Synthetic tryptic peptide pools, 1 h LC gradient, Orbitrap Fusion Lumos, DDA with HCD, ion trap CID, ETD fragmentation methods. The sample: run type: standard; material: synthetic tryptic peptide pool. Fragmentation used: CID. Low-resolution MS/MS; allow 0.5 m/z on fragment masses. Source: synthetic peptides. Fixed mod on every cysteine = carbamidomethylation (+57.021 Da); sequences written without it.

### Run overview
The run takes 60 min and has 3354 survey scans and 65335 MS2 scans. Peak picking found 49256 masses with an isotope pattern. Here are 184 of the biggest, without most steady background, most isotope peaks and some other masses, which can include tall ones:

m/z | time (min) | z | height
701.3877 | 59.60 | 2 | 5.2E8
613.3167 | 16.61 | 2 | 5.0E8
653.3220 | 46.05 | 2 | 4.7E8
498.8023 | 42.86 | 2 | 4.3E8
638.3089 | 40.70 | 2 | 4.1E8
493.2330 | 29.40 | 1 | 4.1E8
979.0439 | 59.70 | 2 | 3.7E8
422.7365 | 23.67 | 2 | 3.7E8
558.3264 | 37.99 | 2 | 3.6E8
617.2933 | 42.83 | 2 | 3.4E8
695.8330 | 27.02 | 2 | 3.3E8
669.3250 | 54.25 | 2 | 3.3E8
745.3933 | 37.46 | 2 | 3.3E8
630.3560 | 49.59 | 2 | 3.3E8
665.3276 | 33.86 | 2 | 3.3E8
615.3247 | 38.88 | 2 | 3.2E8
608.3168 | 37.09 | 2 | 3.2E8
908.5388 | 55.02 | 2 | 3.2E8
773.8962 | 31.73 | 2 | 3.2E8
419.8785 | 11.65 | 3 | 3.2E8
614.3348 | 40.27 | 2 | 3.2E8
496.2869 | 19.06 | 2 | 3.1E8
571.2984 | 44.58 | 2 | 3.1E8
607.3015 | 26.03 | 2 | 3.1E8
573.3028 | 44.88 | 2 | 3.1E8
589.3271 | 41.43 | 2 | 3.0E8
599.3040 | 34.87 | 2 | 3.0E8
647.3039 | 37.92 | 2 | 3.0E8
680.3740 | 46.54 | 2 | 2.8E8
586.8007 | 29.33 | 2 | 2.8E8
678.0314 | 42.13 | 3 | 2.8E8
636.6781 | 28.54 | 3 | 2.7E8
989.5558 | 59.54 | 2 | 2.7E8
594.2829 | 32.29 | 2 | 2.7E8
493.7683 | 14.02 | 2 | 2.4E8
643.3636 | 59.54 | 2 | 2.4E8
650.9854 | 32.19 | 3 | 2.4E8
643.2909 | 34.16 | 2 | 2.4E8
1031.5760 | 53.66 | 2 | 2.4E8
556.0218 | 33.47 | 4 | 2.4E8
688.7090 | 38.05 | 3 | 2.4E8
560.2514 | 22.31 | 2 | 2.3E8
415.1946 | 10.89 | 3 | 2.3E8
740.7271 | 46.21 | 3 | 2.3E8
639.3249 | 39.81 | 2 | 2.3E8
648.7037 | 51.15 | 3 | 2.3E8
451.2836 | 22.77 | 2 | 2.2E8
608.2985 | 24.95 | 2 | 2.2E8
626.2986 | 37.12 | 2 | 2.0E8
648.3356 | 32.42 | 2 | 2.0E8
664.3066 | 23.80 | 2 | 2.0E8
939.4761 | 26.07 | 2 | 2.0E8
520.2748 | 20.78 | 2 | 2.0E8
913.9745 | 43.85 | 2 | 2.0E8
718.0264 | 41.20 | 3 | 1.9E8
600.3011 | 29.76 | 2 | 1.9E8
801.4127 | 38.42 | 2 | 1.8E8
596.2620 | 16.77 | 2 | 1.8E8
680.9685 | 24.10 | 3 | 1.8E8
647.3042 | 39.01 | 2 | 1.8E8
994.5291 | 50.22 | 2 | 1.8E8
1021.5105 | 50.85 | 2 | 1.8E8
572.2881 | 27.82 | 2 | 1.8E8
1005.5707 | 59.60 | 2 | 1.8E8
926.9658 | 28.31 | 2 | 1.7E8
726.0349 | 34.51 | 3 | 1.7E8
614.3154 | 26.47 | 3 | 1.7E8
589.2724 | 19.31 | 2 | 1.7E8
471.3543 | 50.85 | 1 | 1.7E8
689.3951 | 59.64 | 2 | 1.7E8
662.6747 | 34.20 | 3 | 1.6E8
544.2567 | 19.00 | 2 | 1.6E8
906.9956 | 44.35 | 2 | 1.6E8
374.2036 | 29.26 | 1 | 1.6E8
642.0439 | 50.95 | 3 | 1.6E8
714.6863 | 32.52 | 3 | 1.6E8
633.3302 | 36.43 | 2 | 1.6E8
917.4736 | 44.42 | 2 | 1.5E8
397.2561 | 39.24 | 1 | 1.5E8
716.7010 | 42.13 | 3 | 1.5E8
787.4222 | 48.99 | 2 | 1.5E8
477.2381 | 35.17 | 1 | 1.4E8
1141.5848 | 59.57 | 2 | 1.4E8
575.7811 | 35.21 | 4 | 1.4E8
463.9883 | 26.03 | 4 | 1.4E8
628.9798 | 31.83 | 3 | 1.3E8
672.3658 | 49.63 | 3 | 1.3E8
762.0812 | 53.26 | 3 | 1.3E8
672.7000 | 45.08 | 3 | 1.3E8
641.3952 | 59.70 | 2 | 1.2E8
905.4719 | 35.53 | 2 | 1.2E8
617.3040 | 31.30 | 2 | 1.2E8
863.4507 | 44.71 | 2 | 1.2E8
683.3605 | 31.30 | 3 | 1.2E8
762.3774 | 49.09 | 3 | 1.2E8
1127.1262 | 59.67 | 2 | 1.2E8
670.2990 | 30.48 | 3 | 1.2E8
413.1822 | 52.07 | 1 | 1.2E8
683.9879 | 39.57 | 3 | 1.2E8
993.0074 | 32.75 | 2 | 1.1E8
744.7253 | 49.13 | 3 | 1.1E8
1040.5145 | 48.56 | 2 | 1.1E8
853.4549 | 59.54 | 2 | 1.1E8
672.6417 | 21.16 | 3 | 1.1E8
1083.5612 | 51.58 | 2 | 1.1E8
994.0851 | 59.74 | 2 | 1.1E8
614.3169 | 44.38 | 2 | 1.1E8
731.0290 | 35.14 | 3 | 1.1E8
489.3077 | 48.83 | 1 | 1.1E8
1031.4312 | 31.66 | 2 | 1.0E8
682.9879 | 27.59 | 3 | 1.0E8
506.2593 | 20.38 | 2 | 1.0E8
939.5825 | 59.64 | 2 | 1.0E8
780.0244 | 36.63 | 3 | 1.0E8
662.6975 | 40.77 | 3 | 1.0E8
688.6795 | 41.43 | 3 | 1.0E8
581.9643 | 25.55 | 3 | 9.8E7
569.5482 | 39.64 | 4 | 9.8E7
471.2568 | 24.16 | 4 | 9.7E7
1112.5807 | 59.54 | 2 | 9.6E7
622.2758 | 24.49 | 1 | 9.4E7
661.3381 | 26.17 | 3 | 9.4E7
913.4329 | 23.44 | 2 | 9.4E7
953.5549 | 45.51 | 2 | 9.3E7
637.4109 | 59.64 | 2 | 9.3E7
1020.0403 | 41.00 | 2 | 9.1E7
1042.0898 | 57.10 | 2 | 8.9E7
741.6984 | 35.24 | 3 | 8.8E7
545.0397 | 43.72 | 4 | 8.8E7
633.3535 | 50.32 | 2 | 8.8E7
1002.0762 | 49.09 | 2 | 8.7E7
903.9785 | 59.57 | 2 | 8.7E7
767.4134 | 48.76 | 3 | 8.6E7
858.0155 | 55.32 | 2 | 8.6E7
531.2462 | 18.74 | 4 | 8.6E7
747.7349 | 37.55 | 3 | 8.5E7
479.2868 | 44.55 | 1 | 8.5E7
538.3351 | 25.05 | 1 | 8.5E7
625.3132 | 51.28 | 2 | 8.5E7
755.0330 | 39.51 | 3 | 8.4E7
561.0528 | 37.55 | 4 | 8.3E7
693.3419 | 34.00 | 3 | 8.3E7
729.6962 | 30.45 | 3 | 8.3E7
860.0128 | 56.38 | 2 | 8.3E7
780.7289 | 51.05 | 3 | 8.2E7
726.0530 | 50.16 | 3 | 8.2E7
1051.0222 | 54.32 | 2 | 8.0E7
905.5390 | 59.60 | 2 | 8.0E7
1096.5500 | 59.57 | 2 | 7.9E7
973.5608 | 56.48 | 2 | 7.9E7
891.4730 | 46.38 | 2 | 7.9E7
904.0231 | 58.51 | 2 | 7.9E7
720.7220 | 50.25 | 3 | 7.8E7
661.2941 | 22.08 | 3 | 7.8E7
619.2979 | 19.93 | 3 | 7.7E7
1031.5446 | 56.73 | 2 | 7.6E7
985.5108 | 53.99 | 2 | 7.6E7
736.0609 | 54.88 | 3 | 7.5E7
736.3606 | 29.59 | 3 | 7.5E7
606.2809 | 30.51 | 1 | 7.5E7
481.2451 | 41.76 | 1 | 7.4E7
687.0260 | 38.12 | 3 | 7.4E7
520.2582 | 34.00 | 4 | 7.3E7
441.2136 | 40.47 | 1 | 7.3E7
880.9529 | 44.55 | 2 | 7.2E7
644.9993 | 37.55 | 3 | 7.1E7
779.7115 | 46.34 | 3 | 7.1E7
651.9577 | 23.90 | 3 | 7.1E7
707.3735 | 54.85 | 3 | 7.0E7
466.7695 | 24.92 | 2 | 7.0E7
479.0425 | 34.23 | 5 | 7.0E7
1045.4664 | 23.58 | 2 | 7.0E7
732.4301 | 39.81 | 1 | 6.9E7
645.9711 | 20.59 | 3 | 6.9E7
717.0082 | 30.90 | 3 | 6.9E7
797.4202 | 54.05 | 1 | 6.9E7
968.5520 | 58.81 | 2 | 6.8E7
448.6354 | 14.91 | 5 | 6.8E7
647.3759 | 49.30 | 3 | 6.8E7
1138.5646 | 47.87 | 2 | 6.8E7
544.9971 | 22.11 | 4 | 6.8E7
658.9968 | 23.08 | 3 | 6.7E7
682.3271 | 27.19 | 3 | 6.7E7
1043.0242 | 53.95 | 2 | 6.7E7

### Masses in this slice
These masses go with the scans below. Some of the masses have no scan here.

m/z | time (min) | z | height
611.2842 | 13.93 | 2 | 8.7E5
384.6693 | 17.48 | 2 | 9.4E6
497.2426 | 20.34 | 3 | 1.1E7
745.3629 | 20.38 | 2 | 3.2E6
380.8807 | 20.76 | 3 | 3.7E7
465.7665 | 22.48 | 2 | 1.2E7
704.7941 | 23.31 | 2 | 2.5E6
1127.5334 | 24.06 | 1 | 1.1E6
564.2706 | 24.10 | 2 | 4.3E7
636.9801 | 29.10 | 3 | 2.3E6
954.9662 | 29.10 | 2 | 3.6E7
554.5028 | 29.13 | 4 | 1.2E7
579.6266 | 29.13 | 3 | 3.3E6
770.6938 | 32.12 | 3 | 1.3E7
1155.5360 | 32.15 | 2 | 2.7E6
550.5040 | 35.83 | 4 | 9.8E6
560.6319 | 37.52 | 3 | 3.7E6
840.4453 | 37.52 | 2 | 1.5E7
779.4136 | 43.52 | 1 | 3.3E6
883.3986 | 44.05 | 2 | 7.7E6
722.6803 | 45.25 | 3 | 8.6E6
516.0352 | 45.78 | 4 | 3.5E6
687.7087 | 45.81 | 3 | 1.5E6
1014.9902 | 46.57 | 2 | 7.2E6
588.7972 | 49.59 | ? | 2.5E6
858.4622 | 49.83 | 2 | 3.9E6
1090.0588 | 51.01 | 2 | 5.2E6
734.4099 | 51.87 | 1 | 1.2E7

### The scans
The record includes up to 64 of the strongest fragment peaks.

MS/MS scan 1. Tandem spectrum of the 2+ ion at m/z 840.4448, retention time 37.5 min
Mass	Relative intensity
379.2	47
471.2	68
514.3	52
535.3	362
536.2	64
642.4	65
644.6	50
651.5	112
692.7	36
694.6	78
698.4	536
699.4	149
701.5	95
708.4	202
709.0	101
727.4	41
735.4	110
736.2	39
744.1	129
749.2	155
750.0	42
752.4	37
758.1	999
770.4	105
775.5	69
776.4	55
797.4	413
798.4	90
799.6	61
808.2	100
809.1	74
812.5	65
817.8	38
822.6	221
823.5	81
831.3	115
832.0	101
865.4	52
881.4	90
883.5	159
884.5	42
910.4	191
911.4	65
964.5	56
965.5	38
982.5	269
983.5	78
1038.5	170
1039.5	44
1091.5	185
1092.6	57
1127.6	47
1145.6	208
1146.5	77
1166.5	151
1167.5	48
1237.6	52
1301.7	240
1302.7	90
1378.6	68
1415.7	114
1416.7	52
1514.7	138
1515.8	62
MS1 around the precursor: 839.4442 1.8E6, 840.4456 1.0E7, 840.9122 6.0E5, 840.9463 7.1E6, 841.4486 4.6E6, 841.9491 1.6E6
Fragment annotation:
379.2	y3
535.3	y4
698.4	y5
797.4	y6
910.4	y7
1038.5	y8
1166.5	y9
1237.6	y10
727.4	y12^2
514.3	b5
642.4	b6
770.4	b7
883.5	b8
982.5	b9
1145.6	b10
1301.7	b11
651.5	b11^2
1415.7	b12
708.4	b12^2
1514.7	b13
758.1	b13^2
752.4	b7-H2O
865.4	b8-H2O
964.5	b9-H2O
1127.6	b10-H2O
831.3	precursor-H2O^2
536.2	y4 iso1
699.4	y5 iso1
798.4	y6 iso1
884.5	b8 iso1
911.4	y7 iso1
983.5	b9 iso1
1039.5	y8 iso1
1146.5	b10 iso1
1167.5	y9 iso1
1302.7	b11 iso1
1416.7	b12 iso1
1515.8	b13 iso1
Interpretation: LLDTAQQIVYRNVM[+15.9949]
Posterior probability: 99%

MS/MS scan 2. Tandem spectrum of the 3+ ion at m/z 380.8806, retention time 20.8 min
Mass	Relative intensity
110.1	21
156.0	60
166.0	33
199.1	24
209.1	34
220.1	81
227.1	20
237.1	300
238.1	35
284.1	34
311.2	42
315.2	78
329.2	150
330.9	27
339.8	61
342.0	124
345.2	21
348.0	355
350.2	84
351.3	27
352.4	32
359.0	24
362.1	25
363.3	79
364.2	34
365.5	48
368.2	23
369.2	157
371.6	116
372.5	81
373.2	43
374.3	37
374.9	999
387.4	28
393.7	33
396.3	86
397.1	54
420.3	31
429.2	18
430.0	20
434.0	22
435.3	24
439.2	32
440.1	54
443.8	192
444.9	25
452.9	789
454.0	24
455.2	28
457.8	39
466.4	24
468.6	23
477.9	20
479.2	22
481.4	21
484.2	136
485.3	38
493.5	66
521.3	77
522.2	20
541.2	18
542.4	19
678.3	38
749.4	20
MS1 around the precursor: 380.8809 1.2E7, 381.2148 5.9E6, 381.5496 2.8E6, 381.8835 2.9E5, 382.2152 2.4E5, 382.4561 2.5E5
Fragment annotation:
156.0	y1
227.1	y2
284.1	y3
484.2	y5
311.2	y6^2
678.3	y7
339.8	y7^2
396.3	y8^2
452.9	y9^2
521.3	y10^2
348.0	y10^3
237.1	b2
350.2	b3
329.2	b6^2
457.8	b9^2
443.8	y9-H2O^2
342.0	y10-H2O^3
220.1	b6^3 or b2-NH3
374.9	precursor-H2O^3
110.1	imm(H)
351.3	b3 iso1
485.3	y5 iso1
Interpretation: VHLIGHSLGAH
Posterior probability: 99%

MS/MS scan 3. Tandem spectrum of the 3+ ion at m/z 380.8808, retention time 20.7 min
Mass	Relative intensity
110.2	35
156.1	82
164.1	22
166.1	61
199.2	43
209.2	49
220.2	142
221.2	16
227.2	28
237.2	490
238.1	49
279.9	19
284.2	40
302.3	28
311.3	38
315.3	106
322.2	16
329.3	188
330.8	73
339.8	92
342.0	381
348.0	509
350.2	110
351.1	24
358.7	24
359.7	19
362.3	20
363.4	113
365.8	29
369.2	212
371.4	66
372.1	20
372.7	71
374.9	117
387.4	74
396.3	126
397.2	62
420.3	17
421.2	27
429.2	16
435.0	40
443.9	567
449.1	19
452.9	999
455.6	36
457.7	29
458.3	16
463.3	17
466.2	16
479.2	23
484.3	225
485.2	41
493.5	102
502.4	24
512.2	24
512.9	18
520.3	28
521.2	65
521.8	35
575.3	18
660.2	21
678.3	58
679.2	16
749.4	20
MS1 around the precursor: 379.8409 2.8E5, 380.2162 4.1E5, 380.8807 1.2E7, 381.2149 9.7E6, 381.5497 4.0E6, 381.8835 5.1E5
The same precursor as scan 2 and at about the same time. Shared peaks include that scan's y5, y6^2, y7, y7^2, y8^2, y9^2, y10^2 and y10^3.
Fragment annotation:
156.1	y1
284.2	y3
484.3	y5
311.3	y6^2
678.3	y7
339.8	y7^2
396.3	y8^2
452.9	y9^2
521.2	y10^2
348.0	y10^3
237.2	b2
350.2	b3
463.3	b4
520.3	b5
329.3	b6^2
372.7	b7^2
493.5	b10^2
443.9	y9-H2O^2
220.2	b6^3 or b2-NH3
374.9	precursor-H2O^3
351.1	b3 iso1
485.2	y5 iso1
679.2	y7 iso1
Interpretation: VHLIGHSLGAH
Posterior probability: 99%

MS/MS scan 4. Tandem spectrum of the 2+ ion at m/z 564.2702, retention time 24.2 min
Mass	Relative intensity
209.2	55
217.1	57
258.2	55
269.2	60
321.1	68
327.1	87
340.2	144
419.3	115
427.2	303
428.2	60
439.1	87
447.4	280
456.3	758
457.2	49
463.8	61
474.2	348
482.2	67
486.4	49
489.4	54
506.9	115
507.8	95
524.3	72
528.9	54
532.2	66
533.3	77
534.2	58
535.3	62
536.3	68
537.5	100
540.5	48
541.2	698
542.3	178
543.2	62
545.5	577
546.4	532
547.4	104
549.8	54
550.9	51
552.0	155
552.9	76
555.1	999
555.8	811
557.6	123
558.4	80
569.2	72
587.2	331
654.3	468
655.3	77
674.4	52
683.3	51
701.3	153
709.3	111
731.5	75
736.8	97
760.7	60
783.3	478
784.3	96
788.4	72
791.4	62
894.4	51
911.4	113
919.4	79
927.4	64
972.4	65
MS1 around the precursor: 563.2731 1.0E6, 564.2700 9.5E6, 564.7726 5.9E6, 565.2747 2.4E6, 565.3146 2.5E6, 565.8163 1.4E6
Fragment annotation:
269.2	y2
340.2	y3
427.2	y4
541.2	y5
654.3	y6
783.3	y7
911.4	y8
456.3	y8^2
506.9	y9^2
217.1	b2
474.2	b4
587.2	b5
701.3	b6
788.4	b7
972.4	b9
524.3	y5-NH3
894.4	y8-NH3
447.4	y8-H2O^2
327.1	b3-H2O
569.2	b5-H2O
683.3	b6-H2O
555.1	precursor-H2O^2
428.2	y4 iso1
542.3	y5 iso1
655.3	y6 iso1
784.3	y7 iso1
Interpretation: DTQELNSALH
Posterior probability: 99%

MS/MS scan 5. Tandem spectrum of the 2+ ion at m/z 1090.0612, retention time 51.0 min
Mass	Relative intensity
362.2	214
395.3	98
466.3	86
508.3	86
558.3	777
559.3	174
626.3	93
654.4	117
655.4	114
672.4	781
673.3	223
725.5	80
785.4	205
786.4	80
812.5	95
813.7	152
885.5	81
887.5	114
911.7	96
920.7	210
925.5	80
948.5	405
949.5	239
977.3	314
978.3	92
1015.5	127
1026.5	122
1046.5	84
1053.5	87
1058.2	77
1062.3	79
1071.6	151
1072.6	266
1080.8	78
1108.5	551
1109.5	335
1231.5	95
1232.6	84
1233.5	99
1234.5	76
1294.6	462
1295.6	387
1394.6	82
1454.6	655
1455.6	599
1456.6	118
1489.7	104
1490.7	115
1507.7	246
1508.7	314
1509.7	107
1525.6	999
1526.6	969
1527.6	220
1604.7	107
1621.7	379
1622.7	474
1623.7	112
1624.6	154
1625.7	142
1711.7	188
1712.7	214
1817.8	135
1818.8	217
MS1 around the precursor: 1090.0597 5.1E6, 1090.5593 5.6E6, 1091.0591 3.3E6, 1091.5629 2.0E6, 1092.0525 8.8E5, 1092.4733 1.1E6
Fragment annotation:
362.2	y3
558.3	y5
672.4	y6
785.4	y7
948.5	y8
1108.5	y9
1294.6	y10
1454.6	y11
1525.6	y12
1624.6	y13
1711.7	y14
920.7	y15^2
977.3	y16^2
654.4	b6
725.5	b7
885.5	b8
1071.6	b9
1231.5	b10
1394.6	b11
1507.7	b12
1621.7	b13
1817.8	b15
1508.7	y12-NH3
1053.5	b9-H2O
1489.7	b12-H2O
1490.7	b12-NH3
1604.7	b13-NH3
626.3	a6
559.3	y5 iso1
673.3	y6 iso1
786.4	y7 iso1
949.5	y8 iso1
1109.5	y9 iso1
1232.6	b10 iso1
1295.6	y10 iso1
1455.6	y11 iso1
1509.7	y12-NH3 iso1
1526.6	y12 iso1
1622.7	b13 iso1
1625.7	y13 iso1
1712.7	y14 iso1
Interpretation: LLLQSVACWCYLNPVSQK
Posterior probability: 99%

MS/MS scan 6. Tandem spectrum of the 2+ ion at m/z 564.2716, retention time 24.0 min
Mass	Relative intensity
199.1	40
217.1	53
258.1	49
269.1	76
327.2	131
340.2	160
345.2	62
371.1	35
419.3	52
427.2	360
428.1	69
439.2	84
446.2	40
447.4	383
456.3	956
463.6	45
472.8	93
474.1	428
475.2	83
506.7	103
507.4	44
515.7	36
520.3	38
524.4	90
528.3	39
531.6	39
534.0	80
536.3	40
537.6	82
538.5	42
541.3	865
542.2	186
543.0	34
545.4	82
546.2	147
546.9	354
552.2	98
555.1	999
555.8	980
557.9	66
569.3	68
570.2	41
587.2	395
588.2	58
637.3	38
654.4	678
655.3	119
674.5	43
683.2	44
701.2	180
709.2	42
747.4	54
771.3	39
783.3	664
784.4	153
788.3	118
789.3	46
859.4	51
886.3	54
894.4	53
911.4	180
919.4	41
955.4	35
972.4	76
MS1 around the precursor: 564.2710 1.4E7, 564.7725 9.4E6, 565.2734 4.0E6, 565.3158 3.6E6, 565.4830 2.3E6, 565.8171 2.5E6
The same precursor as scan 4 and at about the same time. The peaks in common include scan 4's y3, y4, y5, y6, y7, y8, y8^2 and y9^2.
Fragment annotation:
269.1	y2
340.2	y3
427.2	y4
541.3	y5
654.4	y6
783.3	y7
911.4	y8
456.3	y8^2
506.7	y9^2
217.1	b2
345.2	b3
474.1	b4
587.2	b5
701.2	b6
788.3	b7
859.4	b8
972.4	b9
637.3	y6-NH3
894.4	y8-NH3
199.1	b2-H2O
327.2	b3-H2O
569.3	b5-H2O
683.2	b6-H2O
771.3	b7-NH3
955.4	b9-NH3
446.2	a4
555.1	precursor-H2O^2
428.1	y4 iso1
475.2	b4 iso1
542.2	y5 iso1
588.2	b5 iso1
655.3	y6 iso1
784.4	y7 iso1
789.3	b7 iso1
Interpretation: DTQELNSALH
Posterior probability: 99%

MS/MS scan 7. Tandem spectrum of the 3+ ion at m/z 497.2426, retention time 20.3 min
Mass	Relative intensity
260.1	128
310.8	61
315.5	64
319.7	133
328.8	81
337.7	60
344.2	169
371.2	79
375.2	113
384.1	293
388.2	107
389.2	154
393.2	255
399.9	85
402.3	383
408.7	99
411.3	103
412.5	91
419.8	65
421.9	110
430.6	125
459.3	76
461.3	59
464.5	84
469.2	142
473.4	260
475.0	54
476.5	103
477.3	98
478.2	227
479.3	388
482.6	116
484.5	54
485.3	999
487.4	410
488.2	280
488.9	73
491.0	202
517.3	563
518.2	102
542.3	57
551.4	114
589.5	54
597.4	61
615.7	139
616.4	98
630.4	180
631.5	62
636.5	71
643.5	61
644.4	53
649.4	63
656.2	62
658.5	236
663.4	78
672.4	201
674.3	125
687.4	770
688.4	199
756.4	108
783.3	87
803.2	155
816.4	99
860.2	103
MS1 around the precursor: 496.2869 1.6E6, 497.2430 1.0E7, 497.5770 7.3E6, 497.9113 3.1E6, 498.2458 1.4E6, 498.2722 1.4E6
Fragment annotation:
260.1	y2
389.2	y3
517.3	y4
630.4	y5
687.4	y6
344.2	y6^2
816.4	y7
408.7	y7^2
459.3	y8^2
658.5	y12^2
674.3	b7
337.7	b7^2
803.2	b8
402.3	b8^2
860.2	b9
430.6	b9^2
487.4	b10^2
551.4	b11^2
615.7	b12^2
672.4	b13^2
656.2	b7-H2O
328.8	b7-H2O^2
478.2	b10-H2O^2
542.3	b11-H2O^2
518.2	y4 iso1
631.5	y5 iso1
688.4	y6 iso1
Interpretation: SSSHSSTEGLQELK
Posterior probability: 99%

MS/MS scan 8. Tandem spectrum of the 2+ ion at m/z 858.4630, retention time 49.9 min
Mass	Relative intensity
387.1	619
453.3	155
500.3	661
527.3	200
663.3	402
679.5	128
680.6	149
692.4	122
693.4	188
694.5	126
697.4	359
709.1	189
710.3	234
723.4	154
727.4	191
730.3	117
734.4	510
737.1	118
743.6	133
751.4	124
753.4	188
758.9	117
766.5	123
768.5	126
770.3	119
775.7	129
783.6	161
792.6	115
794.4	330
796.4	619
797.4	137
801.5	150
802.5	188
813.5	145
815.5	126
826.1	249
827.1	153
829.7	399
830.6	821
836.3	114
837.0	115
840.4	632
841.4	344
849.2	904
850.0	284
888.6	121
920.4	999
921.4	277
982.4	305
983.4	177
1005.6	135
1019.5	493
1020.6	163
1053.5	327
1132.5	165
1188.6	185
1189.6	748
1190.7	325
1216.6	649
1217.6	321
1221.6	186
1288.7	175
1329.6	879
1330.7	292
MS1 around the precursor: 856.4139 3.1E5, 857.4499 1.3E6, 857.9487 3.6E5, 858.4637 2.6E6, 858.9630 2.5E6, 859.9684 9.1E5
Fragment annotation:
387.1	y3
500.3	y4
663.3	y5
734.4	y6
920.4	y7
1019.5	y8
1132.5	y9
1189.6	y10
1288.7	y11
709.1	y12^2
527.3	b5
697.4	b7
796.4	b8
982.4	b9
1053.5	b10
1216.6	b11
1329.6	b12
768.5	a8
1188.6	a11
849.2	precursor-H2O^2
797.4	b8 iso1
921.4	y7 iso1
983.4	b9 iso1
1020.6	y8 iso1
1190.7	y10 iso1
1217.6	b11 iso1
1330.7	b12 iso1
Interpretation: VAEQVGLVWAYLPDR
Posterior probability: 99%

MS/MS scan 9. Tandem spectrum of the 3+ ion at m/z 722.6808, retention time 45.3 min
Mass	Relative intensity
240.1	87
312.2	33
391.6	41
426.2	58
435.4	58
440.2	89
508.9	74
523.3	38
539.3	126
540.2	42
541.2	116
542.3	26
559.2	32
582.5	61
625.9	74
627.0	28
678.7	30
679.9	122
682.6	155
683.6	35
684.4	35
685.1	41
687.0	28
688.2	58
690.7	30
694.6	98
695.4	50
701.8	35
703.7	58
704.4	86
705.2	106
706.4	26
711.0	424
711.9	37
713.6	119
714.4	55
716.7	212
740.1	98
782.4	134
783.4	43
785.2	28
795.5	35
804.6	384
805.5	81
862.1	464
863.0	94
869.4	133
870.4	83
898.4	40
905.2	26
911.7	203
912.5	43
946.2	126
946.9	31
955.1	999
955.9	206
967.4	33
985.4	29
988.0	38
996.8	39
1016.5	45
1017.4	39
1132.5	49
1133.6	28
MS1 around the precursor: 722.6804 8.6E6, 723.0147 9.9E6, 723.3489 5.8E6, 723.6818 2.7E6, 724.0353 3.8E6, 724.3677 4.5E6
Fragment annotation:
312.2	y2
440.2	y3
539.3	y4
782.4	y6
869.4	y7
1016.5	y8
582.5	y9^2
625.9	y10^2
682.6	y11^2
740.1	y12^2
804.6	y13^2
862.1	y14^2
911.7	y15^2
955.1	y16^2
679.9	y17^3
559.2	b5
688.2	b6
946.2	y16-H2O^2
240.1	b2-H2O
541.2	b5-H2O
785.2	b7-H2O
898.4	b8-H2O
985.4	b9-H2O
1132.5	b10-H2O
716.7	precursor-H2O^3
540.2	y4 iso1
783.4	y6 iso1
870.4	y7 iso1
1133.6	b10-H2O iso1
Interpretation: EKSVDEDLSFFSGWVQHR
Posterior probability: 99%

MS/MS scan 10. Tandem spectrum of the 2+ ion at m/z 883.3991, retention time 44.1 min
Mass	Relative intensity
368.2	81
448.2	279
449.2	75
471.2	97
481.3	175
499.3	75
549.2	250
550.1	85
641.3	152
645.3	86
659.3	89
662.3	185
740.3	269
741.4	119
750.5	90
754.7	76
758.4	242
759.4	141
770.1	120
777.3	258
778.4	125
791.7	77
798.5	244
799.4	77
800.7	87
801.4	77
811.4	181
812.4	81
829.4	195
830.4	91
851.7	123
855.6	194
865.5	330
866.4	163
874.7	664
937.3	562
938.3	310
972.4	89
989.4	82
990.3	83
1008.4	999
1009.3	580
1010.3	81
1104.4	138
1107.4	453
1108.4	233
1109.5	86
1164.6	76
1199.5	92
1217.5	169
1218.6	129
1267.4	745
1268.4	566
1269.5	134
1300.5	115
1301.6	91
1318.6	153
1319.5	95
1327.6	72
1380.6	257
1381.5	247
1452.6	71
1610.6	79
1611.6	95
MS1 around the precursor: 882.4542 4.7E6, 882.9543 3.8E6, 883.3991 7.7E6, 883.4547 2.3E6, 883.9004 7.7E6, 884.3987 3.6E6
Fragment annotation:
448.2	y3
549.2	y4
662.3	y5
777.3	y6
937.3	y7
1008.4	y8
1107.4	y9
1267.4	y10
1380.6	y11
770.1	y13^2
798.5	y14^2
499.3	b6
659.3	b7
758.4	b8
829.4	b9
989.4	b10
1104.4	b11
1217.5	b12
1318.6	b13
1610.6	b15
645.3	y5-NH3
368.2	b5-H2O
481.3	b6-H2O
641.3	b7-H2O
740.3	b8-H2O
811.4	b9-H2O
1199.5	b12-H2O
1300.5	b13-H2O
471.2	a6
801.4	a9
874.7	precursor-H2O^2
449.2	y3 iso1
550.1	y4 iso1
741.4	b8-H2O iso1
759.4	b8 iso1
778.4	y6 iso1
812.4	b9-H2O iso1
830.4	b9 iso1
938.3	y7 iso1
1009.3	y8 iso1
1108.4	y9 iso1
1218.6	b12 iso1
1268.4	y10 iso1
1301.6	b13-H2O iso1
1319.5	b13 iso1
1381.5	y11 iso1
1611.6	b15 iso1
Interpretation: GLGSALCVACDLTYEH
Posterior probability: 99%

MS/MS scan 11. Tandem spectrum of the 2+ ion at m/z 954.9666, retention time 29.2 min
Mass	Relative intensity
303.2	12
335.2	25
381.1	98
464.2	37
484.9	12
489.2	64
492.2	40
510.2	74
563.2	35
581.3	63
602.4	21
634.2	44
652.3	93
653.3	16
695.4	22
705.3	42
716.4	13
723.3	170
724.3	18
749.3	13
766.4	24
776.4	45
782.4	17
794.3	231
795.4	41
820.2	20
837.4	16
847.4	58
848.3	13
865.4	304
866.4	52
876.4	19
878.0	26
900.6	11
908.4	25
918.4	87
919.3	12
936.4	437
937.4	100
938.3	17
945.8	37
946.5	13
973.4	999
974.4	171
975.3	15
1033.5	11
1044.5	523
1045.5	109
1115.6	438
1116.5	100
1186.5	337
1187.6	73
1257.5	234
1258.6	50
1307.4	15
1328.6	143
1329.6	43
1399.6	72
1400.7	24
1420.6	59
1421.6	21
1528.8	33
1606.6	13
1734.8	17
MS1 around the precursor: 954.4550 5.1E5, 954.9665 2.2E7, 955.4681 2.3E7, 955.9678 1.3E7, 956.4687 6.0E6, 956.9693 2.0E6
Fragment annotation:
303.2	y2
489.2	y4
602.4	y5
716.4	y6
876.4	y7
973.4	y8
1044.5	y9
1115.6	y10
1186.5	y11
1257.5	y12
1328.6	y13
1399.6	y14
1528.8	y15
878.0	y17^2
381.1	b4
510.2	b5
581.3	b6
652.3	b7
723.3	b8
794.3	b9
865.4	b10
936.4	b11
1033.5	b12
1420.6	b15
1734.8	b18
492.2	b5-H2O
563.2	b6-H2O
634.2	b7-H2O
705.3	b8-H2O
776.4	b9-H2O
847.4	b10-H2O
918.4	b11-H2O
695.4	a8
908.4	a11
653.3	b7 iso1
724.3	b8 iso1
795.4	b9 iso1
866.4	b10 iso1
919.3	b11-H2O iso1
937.4	b11 iso1
974.4	y8 iso1
1045.5	y9 iso1
1116.5	y10 iso1
1187.6	y11 iso1
1258.6	y12 iso1
1329.6	y13 iso1
1400.7	y14 iso1
1421.6	b15 iso1
Interpretation: PGPEEAAAAAAPCNISVQR
Posterior probability: 99%

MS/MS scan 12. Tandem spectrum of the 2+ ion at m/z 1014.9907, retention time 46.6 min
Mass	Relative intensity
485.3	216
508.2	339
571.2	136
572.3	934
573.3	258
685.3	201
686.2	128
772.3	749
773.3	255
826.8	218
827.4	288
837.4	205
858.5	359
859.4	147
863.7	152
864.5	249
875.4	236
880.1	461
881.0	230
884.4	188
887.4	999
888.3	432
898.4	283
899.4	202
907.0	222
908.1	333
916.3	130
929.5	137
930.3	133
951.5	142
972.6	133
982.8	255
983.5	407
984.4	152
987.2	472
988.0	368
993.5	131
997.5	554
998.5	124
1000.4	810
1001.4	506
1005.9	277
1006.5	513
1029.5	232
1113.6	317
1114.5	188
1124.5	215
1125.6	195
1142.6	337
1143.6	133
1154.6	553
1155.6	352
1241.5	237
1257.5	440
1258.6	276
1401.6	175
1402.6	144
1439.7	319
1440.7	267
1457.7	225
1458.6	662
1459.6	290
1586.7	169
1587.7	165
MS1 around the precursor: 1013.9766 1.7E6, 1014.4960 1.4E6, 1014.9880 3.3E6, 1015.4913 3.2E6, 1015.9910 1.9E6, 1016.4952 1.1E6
Fragment annotation:
485.3	y3
572.3	y4
685.3	y5
772.3	y6
887.4	y7
1000.4	y8
1113.6	y9
1241.5	y10
1401.6	y11
1458.6	y12
1586.7	y13
858.5	y14^2
908.1	y15^2
571.2	b5
916.3	b8
1029.5	b9
1142.6	b10
1257.5	b11
1457.7	b13
898.4	b8-H2O
1124.5	b10-H2O
1439.7	b13-H2O
1005.9	precursor-H2O^2
573.3	y4 iso1
773.3	y6 iso1
888.3	y7 iso1
899.4	b8-H2O iso1
1001.4	y8 iso1
1114.5	y9 iso1
1143.6	b10 iso1
1258.6	b11 iso1
1402.6	y11 iso1
1459.6	y12 iso1
1587.7	y13 iso1
Interpretation: LTVEQGCQILDSLSYM[+15.9949]R
Posterior probability: 99%

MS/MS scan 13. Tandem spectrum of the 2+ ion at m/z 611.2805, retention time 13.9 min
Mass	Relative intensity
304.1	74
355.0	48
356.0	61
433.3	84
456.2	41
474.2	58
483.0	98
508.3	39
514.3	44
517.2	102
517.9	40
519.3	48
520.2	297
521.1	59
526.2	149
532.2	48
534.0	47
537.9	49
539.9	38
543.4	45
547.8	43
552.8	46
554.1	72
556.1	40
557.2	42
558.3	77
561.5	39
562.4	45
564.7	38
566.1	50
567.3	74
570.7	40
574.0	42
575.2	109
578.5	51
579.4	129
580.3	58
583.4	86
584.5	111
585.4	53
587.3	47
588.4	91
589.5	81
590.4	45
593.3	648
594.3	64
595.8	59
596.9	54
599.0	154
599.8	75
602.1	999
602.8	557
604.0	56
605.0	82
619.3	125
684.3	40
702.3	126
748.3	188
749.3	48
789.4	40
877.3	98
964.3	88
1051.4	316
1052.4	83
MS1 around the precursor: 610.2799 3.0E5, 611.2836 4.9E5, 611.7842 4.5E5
Fragment annotation:
304.1	y2
433.3	y3
520.2	y4
619.3	y5
748.3	y6
877.3	y7
964.3	y8
1051.4	y9
526.2	y9^2
474.2	b5
702.3	b7
789.4	b8
517.2	y9-H2O^2
456.2	b5-H2O
684.3	b7-H2O
575.2	a6
602.1	precursor-H2O^2
521.1	y4 iso1
749.3	y6 iso1
1052.4	y9 iso1
Interpretation: VASSEEVSEER
Posterior probability: 90%

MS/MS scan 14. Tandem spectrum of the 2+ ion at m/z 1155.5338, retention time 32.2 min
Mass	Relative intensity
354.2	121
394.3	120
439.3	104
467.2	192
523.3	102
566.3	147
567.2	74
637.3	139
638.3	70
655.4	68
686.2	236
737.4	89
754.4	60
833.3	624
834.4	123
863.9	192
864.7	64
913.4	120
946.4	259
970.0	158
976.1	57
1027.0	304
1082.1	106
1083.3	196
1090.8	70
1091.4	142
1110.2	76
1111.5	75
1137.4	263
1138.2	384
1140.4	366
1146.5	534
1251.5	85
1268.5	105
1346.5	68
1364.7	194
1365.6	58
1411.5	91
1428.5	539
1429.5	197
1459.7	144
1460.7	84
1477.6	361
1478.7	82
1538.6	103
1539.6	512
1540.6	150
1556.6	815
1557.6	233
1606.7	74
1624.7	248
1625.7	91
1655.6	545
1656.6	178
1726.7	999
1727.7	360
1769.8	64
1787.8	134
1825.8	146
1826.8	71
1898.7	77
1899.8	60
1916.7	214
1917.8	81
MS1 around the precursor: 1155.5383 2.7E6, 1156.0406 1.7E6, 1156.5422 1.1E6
Fragment annotation:
394.3	y3
523.3	y4
686.2	y5
833.3	y6
946.4	y7
1083.3	y8
1140.4	y9
1268.5	y10
1428.5	y11
1556.6	y12
1655.6	y13
1726.7	y14
863.9	y14^2
1825.8	y15
913.4	y15^2
970.0	y16^2
1027.0	y17^2
1091.4	y18^2
655.4	b6
754.4	b7
1364.7	b12
1477.6	b13
1624.7	b14
1787.8	b15
1251.5	y10-NH3
1411.5	y11-NH3
1538.6	y12-H2O
1539.6	y12-NH3
1082.1	y18-H2O^2
354.2	b3-H2O
467.2	b4-H2O
566.3	b5-H2O
637.3	b6-H2O
737.4	b7-NH3
1346.5	b12-H2O
1459.7	b13-H2O
1606.7	b14-H2O
1769.8	b15-H2O
1898.7	b16-H2O
1146.5	precursor-H2O^2
834.4	y6 iso1
1365.6	b12 iso1
1429.5	y11 iso1
1460.7	b13-H2O iso1
1478.7	b13 iso1
1540.6	y12-NH3 iso1
1557.6	y12 iso1
1625.7	b14 iso1
1656.6	y13 iso1
1727.7	y14 iso1
1826.8	y15 iso1
Interpretation: EQNLVAVQCQGHIFYESCK
Posterior probability: 99%

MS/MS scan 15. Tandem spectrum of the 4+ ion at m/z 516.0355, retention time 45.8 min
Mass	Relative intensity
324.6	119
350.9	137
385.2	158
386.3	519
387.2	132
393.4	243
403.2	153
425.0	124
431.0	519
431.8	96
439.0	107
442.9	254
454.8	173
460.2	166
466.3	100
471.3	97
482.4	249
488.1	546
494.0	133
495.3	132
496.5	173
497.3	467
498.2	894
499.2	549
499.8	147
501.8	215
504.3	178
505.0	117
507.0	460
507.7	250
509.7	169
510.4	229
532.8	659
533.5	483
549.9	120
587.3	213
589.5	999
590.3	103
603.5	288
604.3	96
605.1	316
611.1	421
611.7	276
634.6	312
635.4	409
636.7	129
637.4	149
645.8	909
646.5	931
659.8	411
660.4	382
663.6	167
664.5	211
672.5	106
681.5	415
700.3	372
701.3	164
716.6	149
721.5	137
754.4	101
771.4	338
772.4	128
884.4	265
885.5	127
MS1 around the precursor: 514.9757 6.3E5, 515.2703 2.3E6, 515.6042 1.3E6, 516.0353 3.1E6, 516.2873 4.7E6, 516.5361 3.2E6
Fragment annotation:
532.8	y9^2
589.5	y10^2
645.8	y11^2
431.0	y11^3
681.5	y12^2
611.1	y16^3
587.3	b5
700.3	b6
771.4	b7
884.4	b8
549.9	b10^2
754.4	b7-NH3
701.3	b6 iso1
772.4	b7 iso1
885.5	b8 iso1
Interpretation: VMLENLALLTSLDVHHQK
Posterior probability: 99%

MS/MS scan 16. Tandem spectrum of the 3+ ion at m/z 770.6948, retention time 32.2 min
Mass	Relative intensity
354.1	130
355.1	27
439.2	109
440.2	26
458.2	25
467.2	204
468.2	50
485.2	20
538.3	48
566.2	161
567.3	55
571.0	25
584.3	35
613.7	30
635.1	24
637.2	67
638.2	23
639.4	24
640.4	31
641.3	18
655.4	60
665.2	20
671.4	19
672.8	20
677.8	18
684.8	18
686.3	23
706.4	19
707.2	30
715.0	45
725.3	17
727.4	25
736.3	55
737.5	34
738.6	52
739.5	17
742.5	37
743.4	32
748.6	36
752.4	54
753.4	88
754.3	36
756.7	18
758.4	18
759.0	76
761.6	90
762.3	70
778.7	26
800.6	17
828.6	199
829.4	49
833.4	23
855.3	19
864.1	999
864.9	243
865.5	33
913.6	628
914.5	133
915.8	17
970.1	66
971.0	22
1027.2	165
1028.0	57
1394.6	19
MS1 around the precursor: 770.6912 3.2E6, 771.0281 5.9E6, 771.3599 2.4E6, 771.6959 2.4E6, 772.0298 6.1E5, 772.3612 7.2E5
The same neutral mass as scan 14, in a different charge state and at about the same time. Recurring here: that scan's b6, y5, y6, y14^2, y15^2, y16^2 and y17^2.
Fragment annotation:
686.3	y5
833.4	y6
571.0	y9^2
715.0	y11^2
778.7	y12^2
828.6	y13^2
864.1	y14^2
913.6	y15^2
970.1	y16^2
1027.2	y17^2
485.2	b4
584.3	b5
655.4	b6
354.1	b3-H2O
467.2	b4-H2O
566.2	b5-H2O
637.2	b6-H2O
736.3	b7-H2O
865.5	b8-NH3
638.2	b6-H2O iso1
Interpretation: EQNLVAVQCQGHIFYESCK
Posterior probability: 99%

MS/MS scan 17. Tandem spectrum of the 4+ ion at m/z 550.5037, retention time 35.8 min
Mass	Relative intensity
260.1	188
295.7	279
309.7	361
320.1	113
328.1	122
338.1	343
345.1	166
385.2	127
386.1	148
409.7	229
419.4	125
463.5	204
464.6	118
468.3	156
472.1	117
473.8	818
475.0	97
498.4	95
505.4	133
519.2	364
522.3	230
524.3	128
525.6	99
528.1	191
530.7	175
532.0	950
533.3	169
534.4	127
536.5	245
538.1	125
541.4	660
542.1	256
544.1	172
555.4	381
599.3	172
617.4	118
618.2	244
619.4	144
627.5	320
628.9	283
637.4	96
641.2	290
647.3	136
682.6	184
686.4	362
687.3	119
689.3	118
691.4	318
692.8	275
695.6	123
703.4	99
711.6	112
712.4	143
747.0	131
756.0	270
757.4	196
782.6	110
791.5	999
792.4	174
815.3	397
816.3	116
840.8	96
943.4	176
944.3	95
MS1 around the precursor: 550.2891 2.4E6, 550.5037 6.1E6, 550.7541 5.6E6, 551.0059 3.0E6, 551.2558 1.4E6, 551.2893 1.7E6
Fragment annotation:
260.1	y2
468.3	y4
599.3	y5
686.4	y6
815.3	y7
943.4	y8
627.5	y10^2
691.4	y11^2
756.0	y12^2
791.5	y13^2
840.8	y14^2
519.2	b4
618.2	b5
309.7	b5^2
689.3	b6
345.1	b6^2
409.7	b7^2
473.8	b8^2
555.4	b9^2
628.9	b10^2
692.8	b11^2
757.4	b12^2
386.1	b3-H2O
687.3	y6 iso1
816.3	y7 iso1
944.3	y8 iso1
Interpretation: EHHDVAEQYFQESMAHLK
Posterior probability: 99%

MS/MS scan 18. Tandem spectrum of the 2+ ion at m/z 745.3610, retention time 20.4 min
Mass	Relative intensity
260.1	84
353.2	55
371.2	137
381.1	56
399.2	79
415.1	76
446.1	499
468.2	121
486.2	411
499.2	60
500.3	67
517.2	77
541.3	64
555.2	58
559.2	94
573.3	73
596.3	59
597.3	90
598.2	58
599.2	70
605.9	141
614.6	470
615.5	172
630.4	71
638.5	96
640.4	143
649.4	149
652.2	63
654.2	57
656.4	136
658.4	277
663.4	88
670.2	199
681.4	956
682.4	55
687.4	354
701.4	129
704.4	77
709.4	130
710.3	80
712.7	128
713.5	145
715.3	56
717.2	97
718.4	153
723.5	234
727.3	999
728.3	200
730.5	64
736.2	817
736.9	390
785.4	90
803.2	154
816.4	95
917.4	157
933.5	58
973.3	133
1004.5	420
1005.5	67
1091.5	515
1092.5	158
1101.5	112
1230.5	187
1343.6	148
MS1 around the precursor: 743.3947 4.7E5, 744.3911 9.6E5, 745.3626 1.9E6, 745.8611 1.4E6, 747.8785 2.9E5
The same neutral mass as scan 7, in a different charge state and at about the same time. Recurring here: that scan's b8, y2, y4, y5, y6, y7 and y12^2.
Fragment annotation:
260.1	y2
517.2	y4
630.4	y5
687.4	y6
816.4	y7
917.4	y8
1004.5	y9
1091.5	y10
614.6	y11^2
658.4	y12^2
399.2	b4
486.2	b5
573.3	b6
803.2	b8
973.3	b10
1101.5	b11
1230.5	b12
1343.6	b13
499.2	y4-H2O
500.3	y4-NH3
670.2	y6-NH3
605.9	y11-H2O^2
649.4	y12-H2O^2
381.1	b4-H2O
468.2	b5-H2O
555.2	b6-H2O
371.2	a4 or y3-H2O
736.2	precursor-H2O^2
1005.5	y9 iso1
1092.5	y10 iso1
Interpretation: SSSHSSTEGLQELK
Posterior probability: 99%

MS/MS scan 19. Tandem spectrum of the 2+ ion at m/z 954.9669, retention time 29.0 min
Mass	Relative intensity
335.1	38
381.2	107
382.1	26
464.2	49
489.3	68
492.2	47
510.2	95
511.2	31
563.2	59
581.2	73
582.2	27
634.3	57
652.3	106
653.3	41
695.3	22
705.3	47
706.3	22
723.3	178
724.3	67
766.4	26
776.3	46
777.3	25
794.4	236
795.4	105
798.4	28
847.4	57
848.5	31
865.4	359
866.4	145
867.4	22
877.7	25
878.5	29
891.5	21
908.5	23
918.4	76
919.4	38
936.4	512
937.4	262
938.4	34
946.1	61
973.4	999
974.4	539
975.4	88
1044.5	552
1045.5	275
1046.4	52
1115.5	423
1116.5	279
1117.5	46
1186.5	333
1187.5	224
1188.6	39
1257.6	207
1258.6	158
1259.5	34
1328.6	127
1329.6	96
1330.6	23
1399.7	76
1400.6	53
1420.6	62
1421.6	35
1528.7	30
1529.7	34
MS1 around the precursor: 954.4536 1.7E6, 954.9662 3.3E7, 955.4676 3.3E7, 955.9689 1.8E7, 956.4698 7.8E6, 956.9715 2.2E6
Same precursor as scan 11 and at about the same time. Shared peaks include that scan's y8, y9, y10, y11, y12, y13, y14 and y15.
Fragment annotation:
489.3	y4
973.4	y8
1044.5	y9
1115.5	y10
1186.5	y11
1257.6	y12
1328.6	y13
1399.7	y14
1528.7	y15
381.2	b4
510.2	b5
581.2	b6
652.3	b7
723.3	b8
794.4	b9
865.4	b10
936.4	b11
1420.6	b15
492.2	b5-H2O
563.2	b6-H2O
634.3	b7-H2O
705.3	b8-H2O
776.3	b9-H2O
847.4	b10-H2O
918.4	b11-H2O
695.3	a8
766.4	a9
908.5	a11
382.1	b4 iso1
511.2	b5 iso1
582.2	b6 iso1
653.3	b7 iso1
724.3	b8 iso1
777.3	b9-H2O iso1
795.4	b9 iso1
848.5	b10-H2O iso1
866.4	b10 iso1
937.4	b11 iso1
974.4	y8 iso1
1045.5	y9 iso1
1116.5	y10 iso1
1187.5	y11 iso1
1258.6	y12 iso1
1329.6	y13 iso1
1400.6	y14 iso1
1421.6	b15 iso1
1529.7	y15 iso1
Interpretation: PGPEEAAAAAAPCNISVQR
Posterior probability: 99%

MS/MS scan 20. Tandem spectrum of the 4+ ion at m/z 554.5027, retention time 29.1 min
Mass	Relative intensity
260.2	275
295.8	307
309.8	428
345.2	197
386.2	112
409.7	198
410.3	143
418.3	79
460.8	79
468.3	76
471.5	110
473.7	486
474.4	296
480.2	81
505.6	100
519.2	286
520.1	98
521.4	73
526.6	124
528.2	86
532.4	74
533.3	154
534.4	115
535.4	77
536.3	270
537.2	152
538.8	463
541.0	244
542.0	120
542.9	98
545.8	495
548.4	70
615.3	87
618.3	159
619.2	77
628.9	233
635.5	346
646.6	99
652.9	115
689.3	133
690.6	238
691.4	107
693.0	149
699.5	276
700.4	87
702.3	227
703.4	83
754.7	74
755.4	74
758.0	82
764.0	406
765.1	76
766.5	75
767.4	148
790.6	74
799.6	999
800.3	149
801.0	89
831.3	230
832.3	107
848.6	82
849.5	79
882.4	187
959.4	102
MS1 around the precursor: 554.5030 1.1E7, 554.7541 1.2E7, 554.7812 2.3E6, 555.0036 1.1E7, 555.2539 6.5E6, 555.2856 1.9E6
Relative to scan 17, this peptide measures about 16.00 Da heavier. Shared peaks include that scan's b6, b6^2, b7^2, b8^2, b10^2, b11^2, y2 and y4. Shifted by that mass, divided by the ion's charge: scan 17's y5 to 615.3, y6 to 702.3, y7 to 831.3, y8 to 959.4, y10^2 to 635.5.
Fragment annotation:
260.2	y2
468.3	y4
615.3	y5
702.3	y6
831.3	y7
959.4	y8
480.2	y8^2
635.5	y10^2
699.5	y11^2
764.0	y12^2
799.6	y13^2
519.2	b4
618.3	b5
309.8	b5^2
689.3	b6
345.2	b6^2
409.7	b7^2
473.7	b8^2
628.9	b10^2
693.0	b11^2
801.0	b13^2
386.2	b3-H2O
520.1	b4 iso1
619.2	b5 iso1
703.4	y6 iso1
832.3	y7 iso1
Interpretation: EHHDVAEQYFQESM[+15.9949]AHLK
Posterior probability: 99%

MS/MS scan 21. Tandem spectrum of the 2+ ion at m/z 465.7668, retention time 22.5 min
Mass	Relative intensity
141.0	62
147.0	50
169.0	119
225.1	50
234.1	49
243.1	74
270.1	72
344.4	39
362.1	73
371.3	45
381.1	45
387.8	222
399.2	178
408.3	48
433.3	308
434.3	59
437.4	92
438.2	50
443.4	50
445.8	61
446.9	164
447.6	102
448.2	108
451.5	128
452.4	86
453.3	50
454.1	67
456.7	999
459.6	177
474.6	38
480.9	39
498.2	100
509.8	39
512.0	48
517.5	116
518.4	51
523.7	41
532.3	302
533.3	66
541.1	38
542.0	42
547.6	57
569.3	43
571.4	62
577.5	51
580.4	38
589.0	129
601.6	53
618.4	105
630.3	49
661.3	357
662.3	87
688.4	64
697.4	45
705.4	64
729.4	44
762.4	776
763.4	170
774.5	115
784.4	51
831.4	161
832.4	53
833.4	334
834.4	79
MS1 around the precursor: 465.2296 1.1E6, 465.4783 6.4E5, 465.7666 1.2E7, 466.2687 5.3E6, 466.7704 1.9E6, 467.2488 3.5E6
Fragment annotation:
147.0	y1
517.5	y5
618.4	y6
705.4	y7
762.4	y8
833.4	y9
169.0	b2
784.4	b9
688.4	y7-NH3
141.0	a2
456.7	precursor-H2O^2
518.4	y5 iso1
763.4	y8 iso1
834.4	y9 iso1
Interpretation: PAGSTSGLLK
Posterior probability: 99%

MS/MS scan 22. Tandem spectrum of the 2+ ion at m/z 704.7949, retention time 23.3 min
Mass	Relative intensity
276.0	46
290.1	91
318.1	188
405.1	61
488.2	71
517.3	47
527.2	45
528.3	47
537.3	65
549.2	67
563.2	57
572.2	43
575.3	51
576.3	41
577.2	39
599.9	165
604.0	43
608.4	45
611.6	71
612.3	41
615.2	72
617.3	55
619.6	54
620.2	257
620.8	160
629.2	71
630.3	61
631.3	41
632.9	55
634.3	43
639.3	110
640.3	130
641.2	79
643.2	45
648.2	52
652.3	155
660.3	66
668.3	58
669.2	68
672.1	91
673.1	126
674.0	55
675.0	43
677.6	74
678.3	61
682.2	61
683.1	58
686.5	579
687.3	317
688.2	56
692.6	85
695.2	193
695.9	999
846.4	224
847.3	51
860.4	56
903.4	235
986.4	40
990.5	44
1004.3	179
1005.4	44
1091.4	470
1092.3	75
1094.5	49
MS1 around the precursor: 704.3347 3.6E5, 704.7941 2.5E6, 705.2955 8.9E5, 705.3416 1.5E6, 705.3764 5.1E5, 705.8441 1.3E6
Fragment annotation:
549.2	y5
620.2	y6
846.4	y8
903.4	y9
1004.3	y10
1091.4	y11
639.3	y12^2
318.1	b2
405.1	b3
563.2	b5
660.3	b6
860.4	b8
652.3	b12^2
986.4	y10-H2O
488.2	b4-H2O
290.1	a2
695.9	precursor-H2O^2
847.3	y8 iso1
1005.4	y10 iso1
1092.3	y11 iso1
Interpretation: MWSTGPEARDGDS
Posterior probability: 99%

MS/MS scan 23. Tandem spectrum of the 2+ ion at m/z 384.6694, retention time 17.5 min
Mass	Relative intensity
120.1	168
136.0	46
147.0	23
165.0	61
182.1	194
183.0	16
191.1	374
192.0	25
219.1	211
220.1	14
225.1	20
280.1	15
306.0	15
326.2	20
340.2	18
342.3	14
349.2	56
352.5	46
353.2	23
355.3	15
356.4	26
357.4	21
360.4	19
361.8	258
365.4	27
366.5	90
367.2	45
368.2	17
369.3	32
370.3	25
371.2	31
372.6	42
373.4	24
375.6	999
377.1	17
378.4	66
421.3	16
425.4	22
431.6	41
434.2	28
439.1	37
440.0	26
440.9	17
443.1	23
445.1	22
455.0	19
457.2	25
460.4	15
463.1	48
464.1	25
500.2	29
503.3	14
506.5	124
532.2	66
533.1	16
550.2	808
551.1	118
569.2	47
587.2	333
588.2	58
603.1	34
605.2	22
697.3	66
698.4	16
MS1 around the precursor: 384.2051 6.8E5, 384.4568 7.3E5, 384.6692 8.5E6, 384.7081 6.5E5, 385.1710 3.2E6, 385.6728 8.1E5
Fragment annotation:
182.1	y1
463.1	y4
550.2	y5
697.3	y6
219.1	b2
443.1	b4
500.2	b5
587.2	b6
445.1	y4-H2O
532.2	y5-H2O
569.2	b6-H2O
191.1	a2
375.6	precursor-H2O^2
120.1	imm(F)
136.0	imm(Y)
533.1	y5-H2O iso1
551.1	y5 iso1
588.2	b6 iso1
698.4	y6 iso1
Interpretation: AFSHGSY
Posterior probability: 99%

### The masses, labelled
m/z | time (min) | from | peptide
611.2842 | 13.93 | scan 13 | VASSEEVSEER
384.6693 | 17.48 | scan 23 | AFSHGSY
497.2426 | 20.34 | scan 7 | SSSHSSTEGLQELK
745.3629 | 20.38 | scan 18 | SSSHSSTEGLQELK
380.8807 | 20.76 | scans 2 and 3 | VHLIGHSLGAH
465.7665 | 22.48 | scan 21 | PAGSTSGLLK
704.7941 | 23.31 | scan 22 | MWSTGPEARDGDS
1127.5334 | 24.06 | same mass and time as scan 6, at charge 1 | DTQELNSALH
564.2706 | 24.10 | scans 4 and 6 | DTQELNSALH
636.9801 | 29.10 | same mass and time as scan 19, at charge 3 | PGPEEAAAAAAPCNISVQR
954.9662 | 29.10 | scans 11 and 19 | PGPEEAAAAAAPCNISVQR
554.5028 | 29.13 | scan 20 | EHHDVAEQYFQESM[+15.9949]AHLK
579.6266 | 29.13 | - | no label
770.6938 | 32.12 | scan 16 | EQNLVAVQCQGHIFYESCK
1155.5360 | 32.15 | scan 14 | EQNLVAVQCQGHIFYESCK
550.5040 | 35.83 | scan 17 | EHHDVAEQYFQESMAHLK
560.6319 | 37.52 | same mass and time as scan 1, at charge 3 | LLDTAQQIVYRNVM[+15.9949]
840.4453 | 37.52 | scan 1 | LLDTAQQIVYRNVM[+15.9949]
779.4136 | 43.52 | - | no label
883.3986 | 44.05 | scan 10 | GLGSALCVACDLTYEH
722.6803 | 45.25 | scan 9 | EKSVDEDLSFFSGWVQHR
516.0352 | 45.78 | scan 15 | VMLENLALLTSLDVHHQK
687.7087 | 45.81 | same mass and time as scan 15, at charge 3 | VMLENLALLTSLDVHHQK
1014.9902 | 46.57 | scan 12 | LTVEQGCQILDSLSYM[+15.9949]R
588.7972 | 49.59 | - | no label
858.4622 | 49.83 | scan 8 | VAEQVGLVWAYLPDR
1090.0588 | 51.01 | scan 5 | LLLQSVACWCYLNPVSQK
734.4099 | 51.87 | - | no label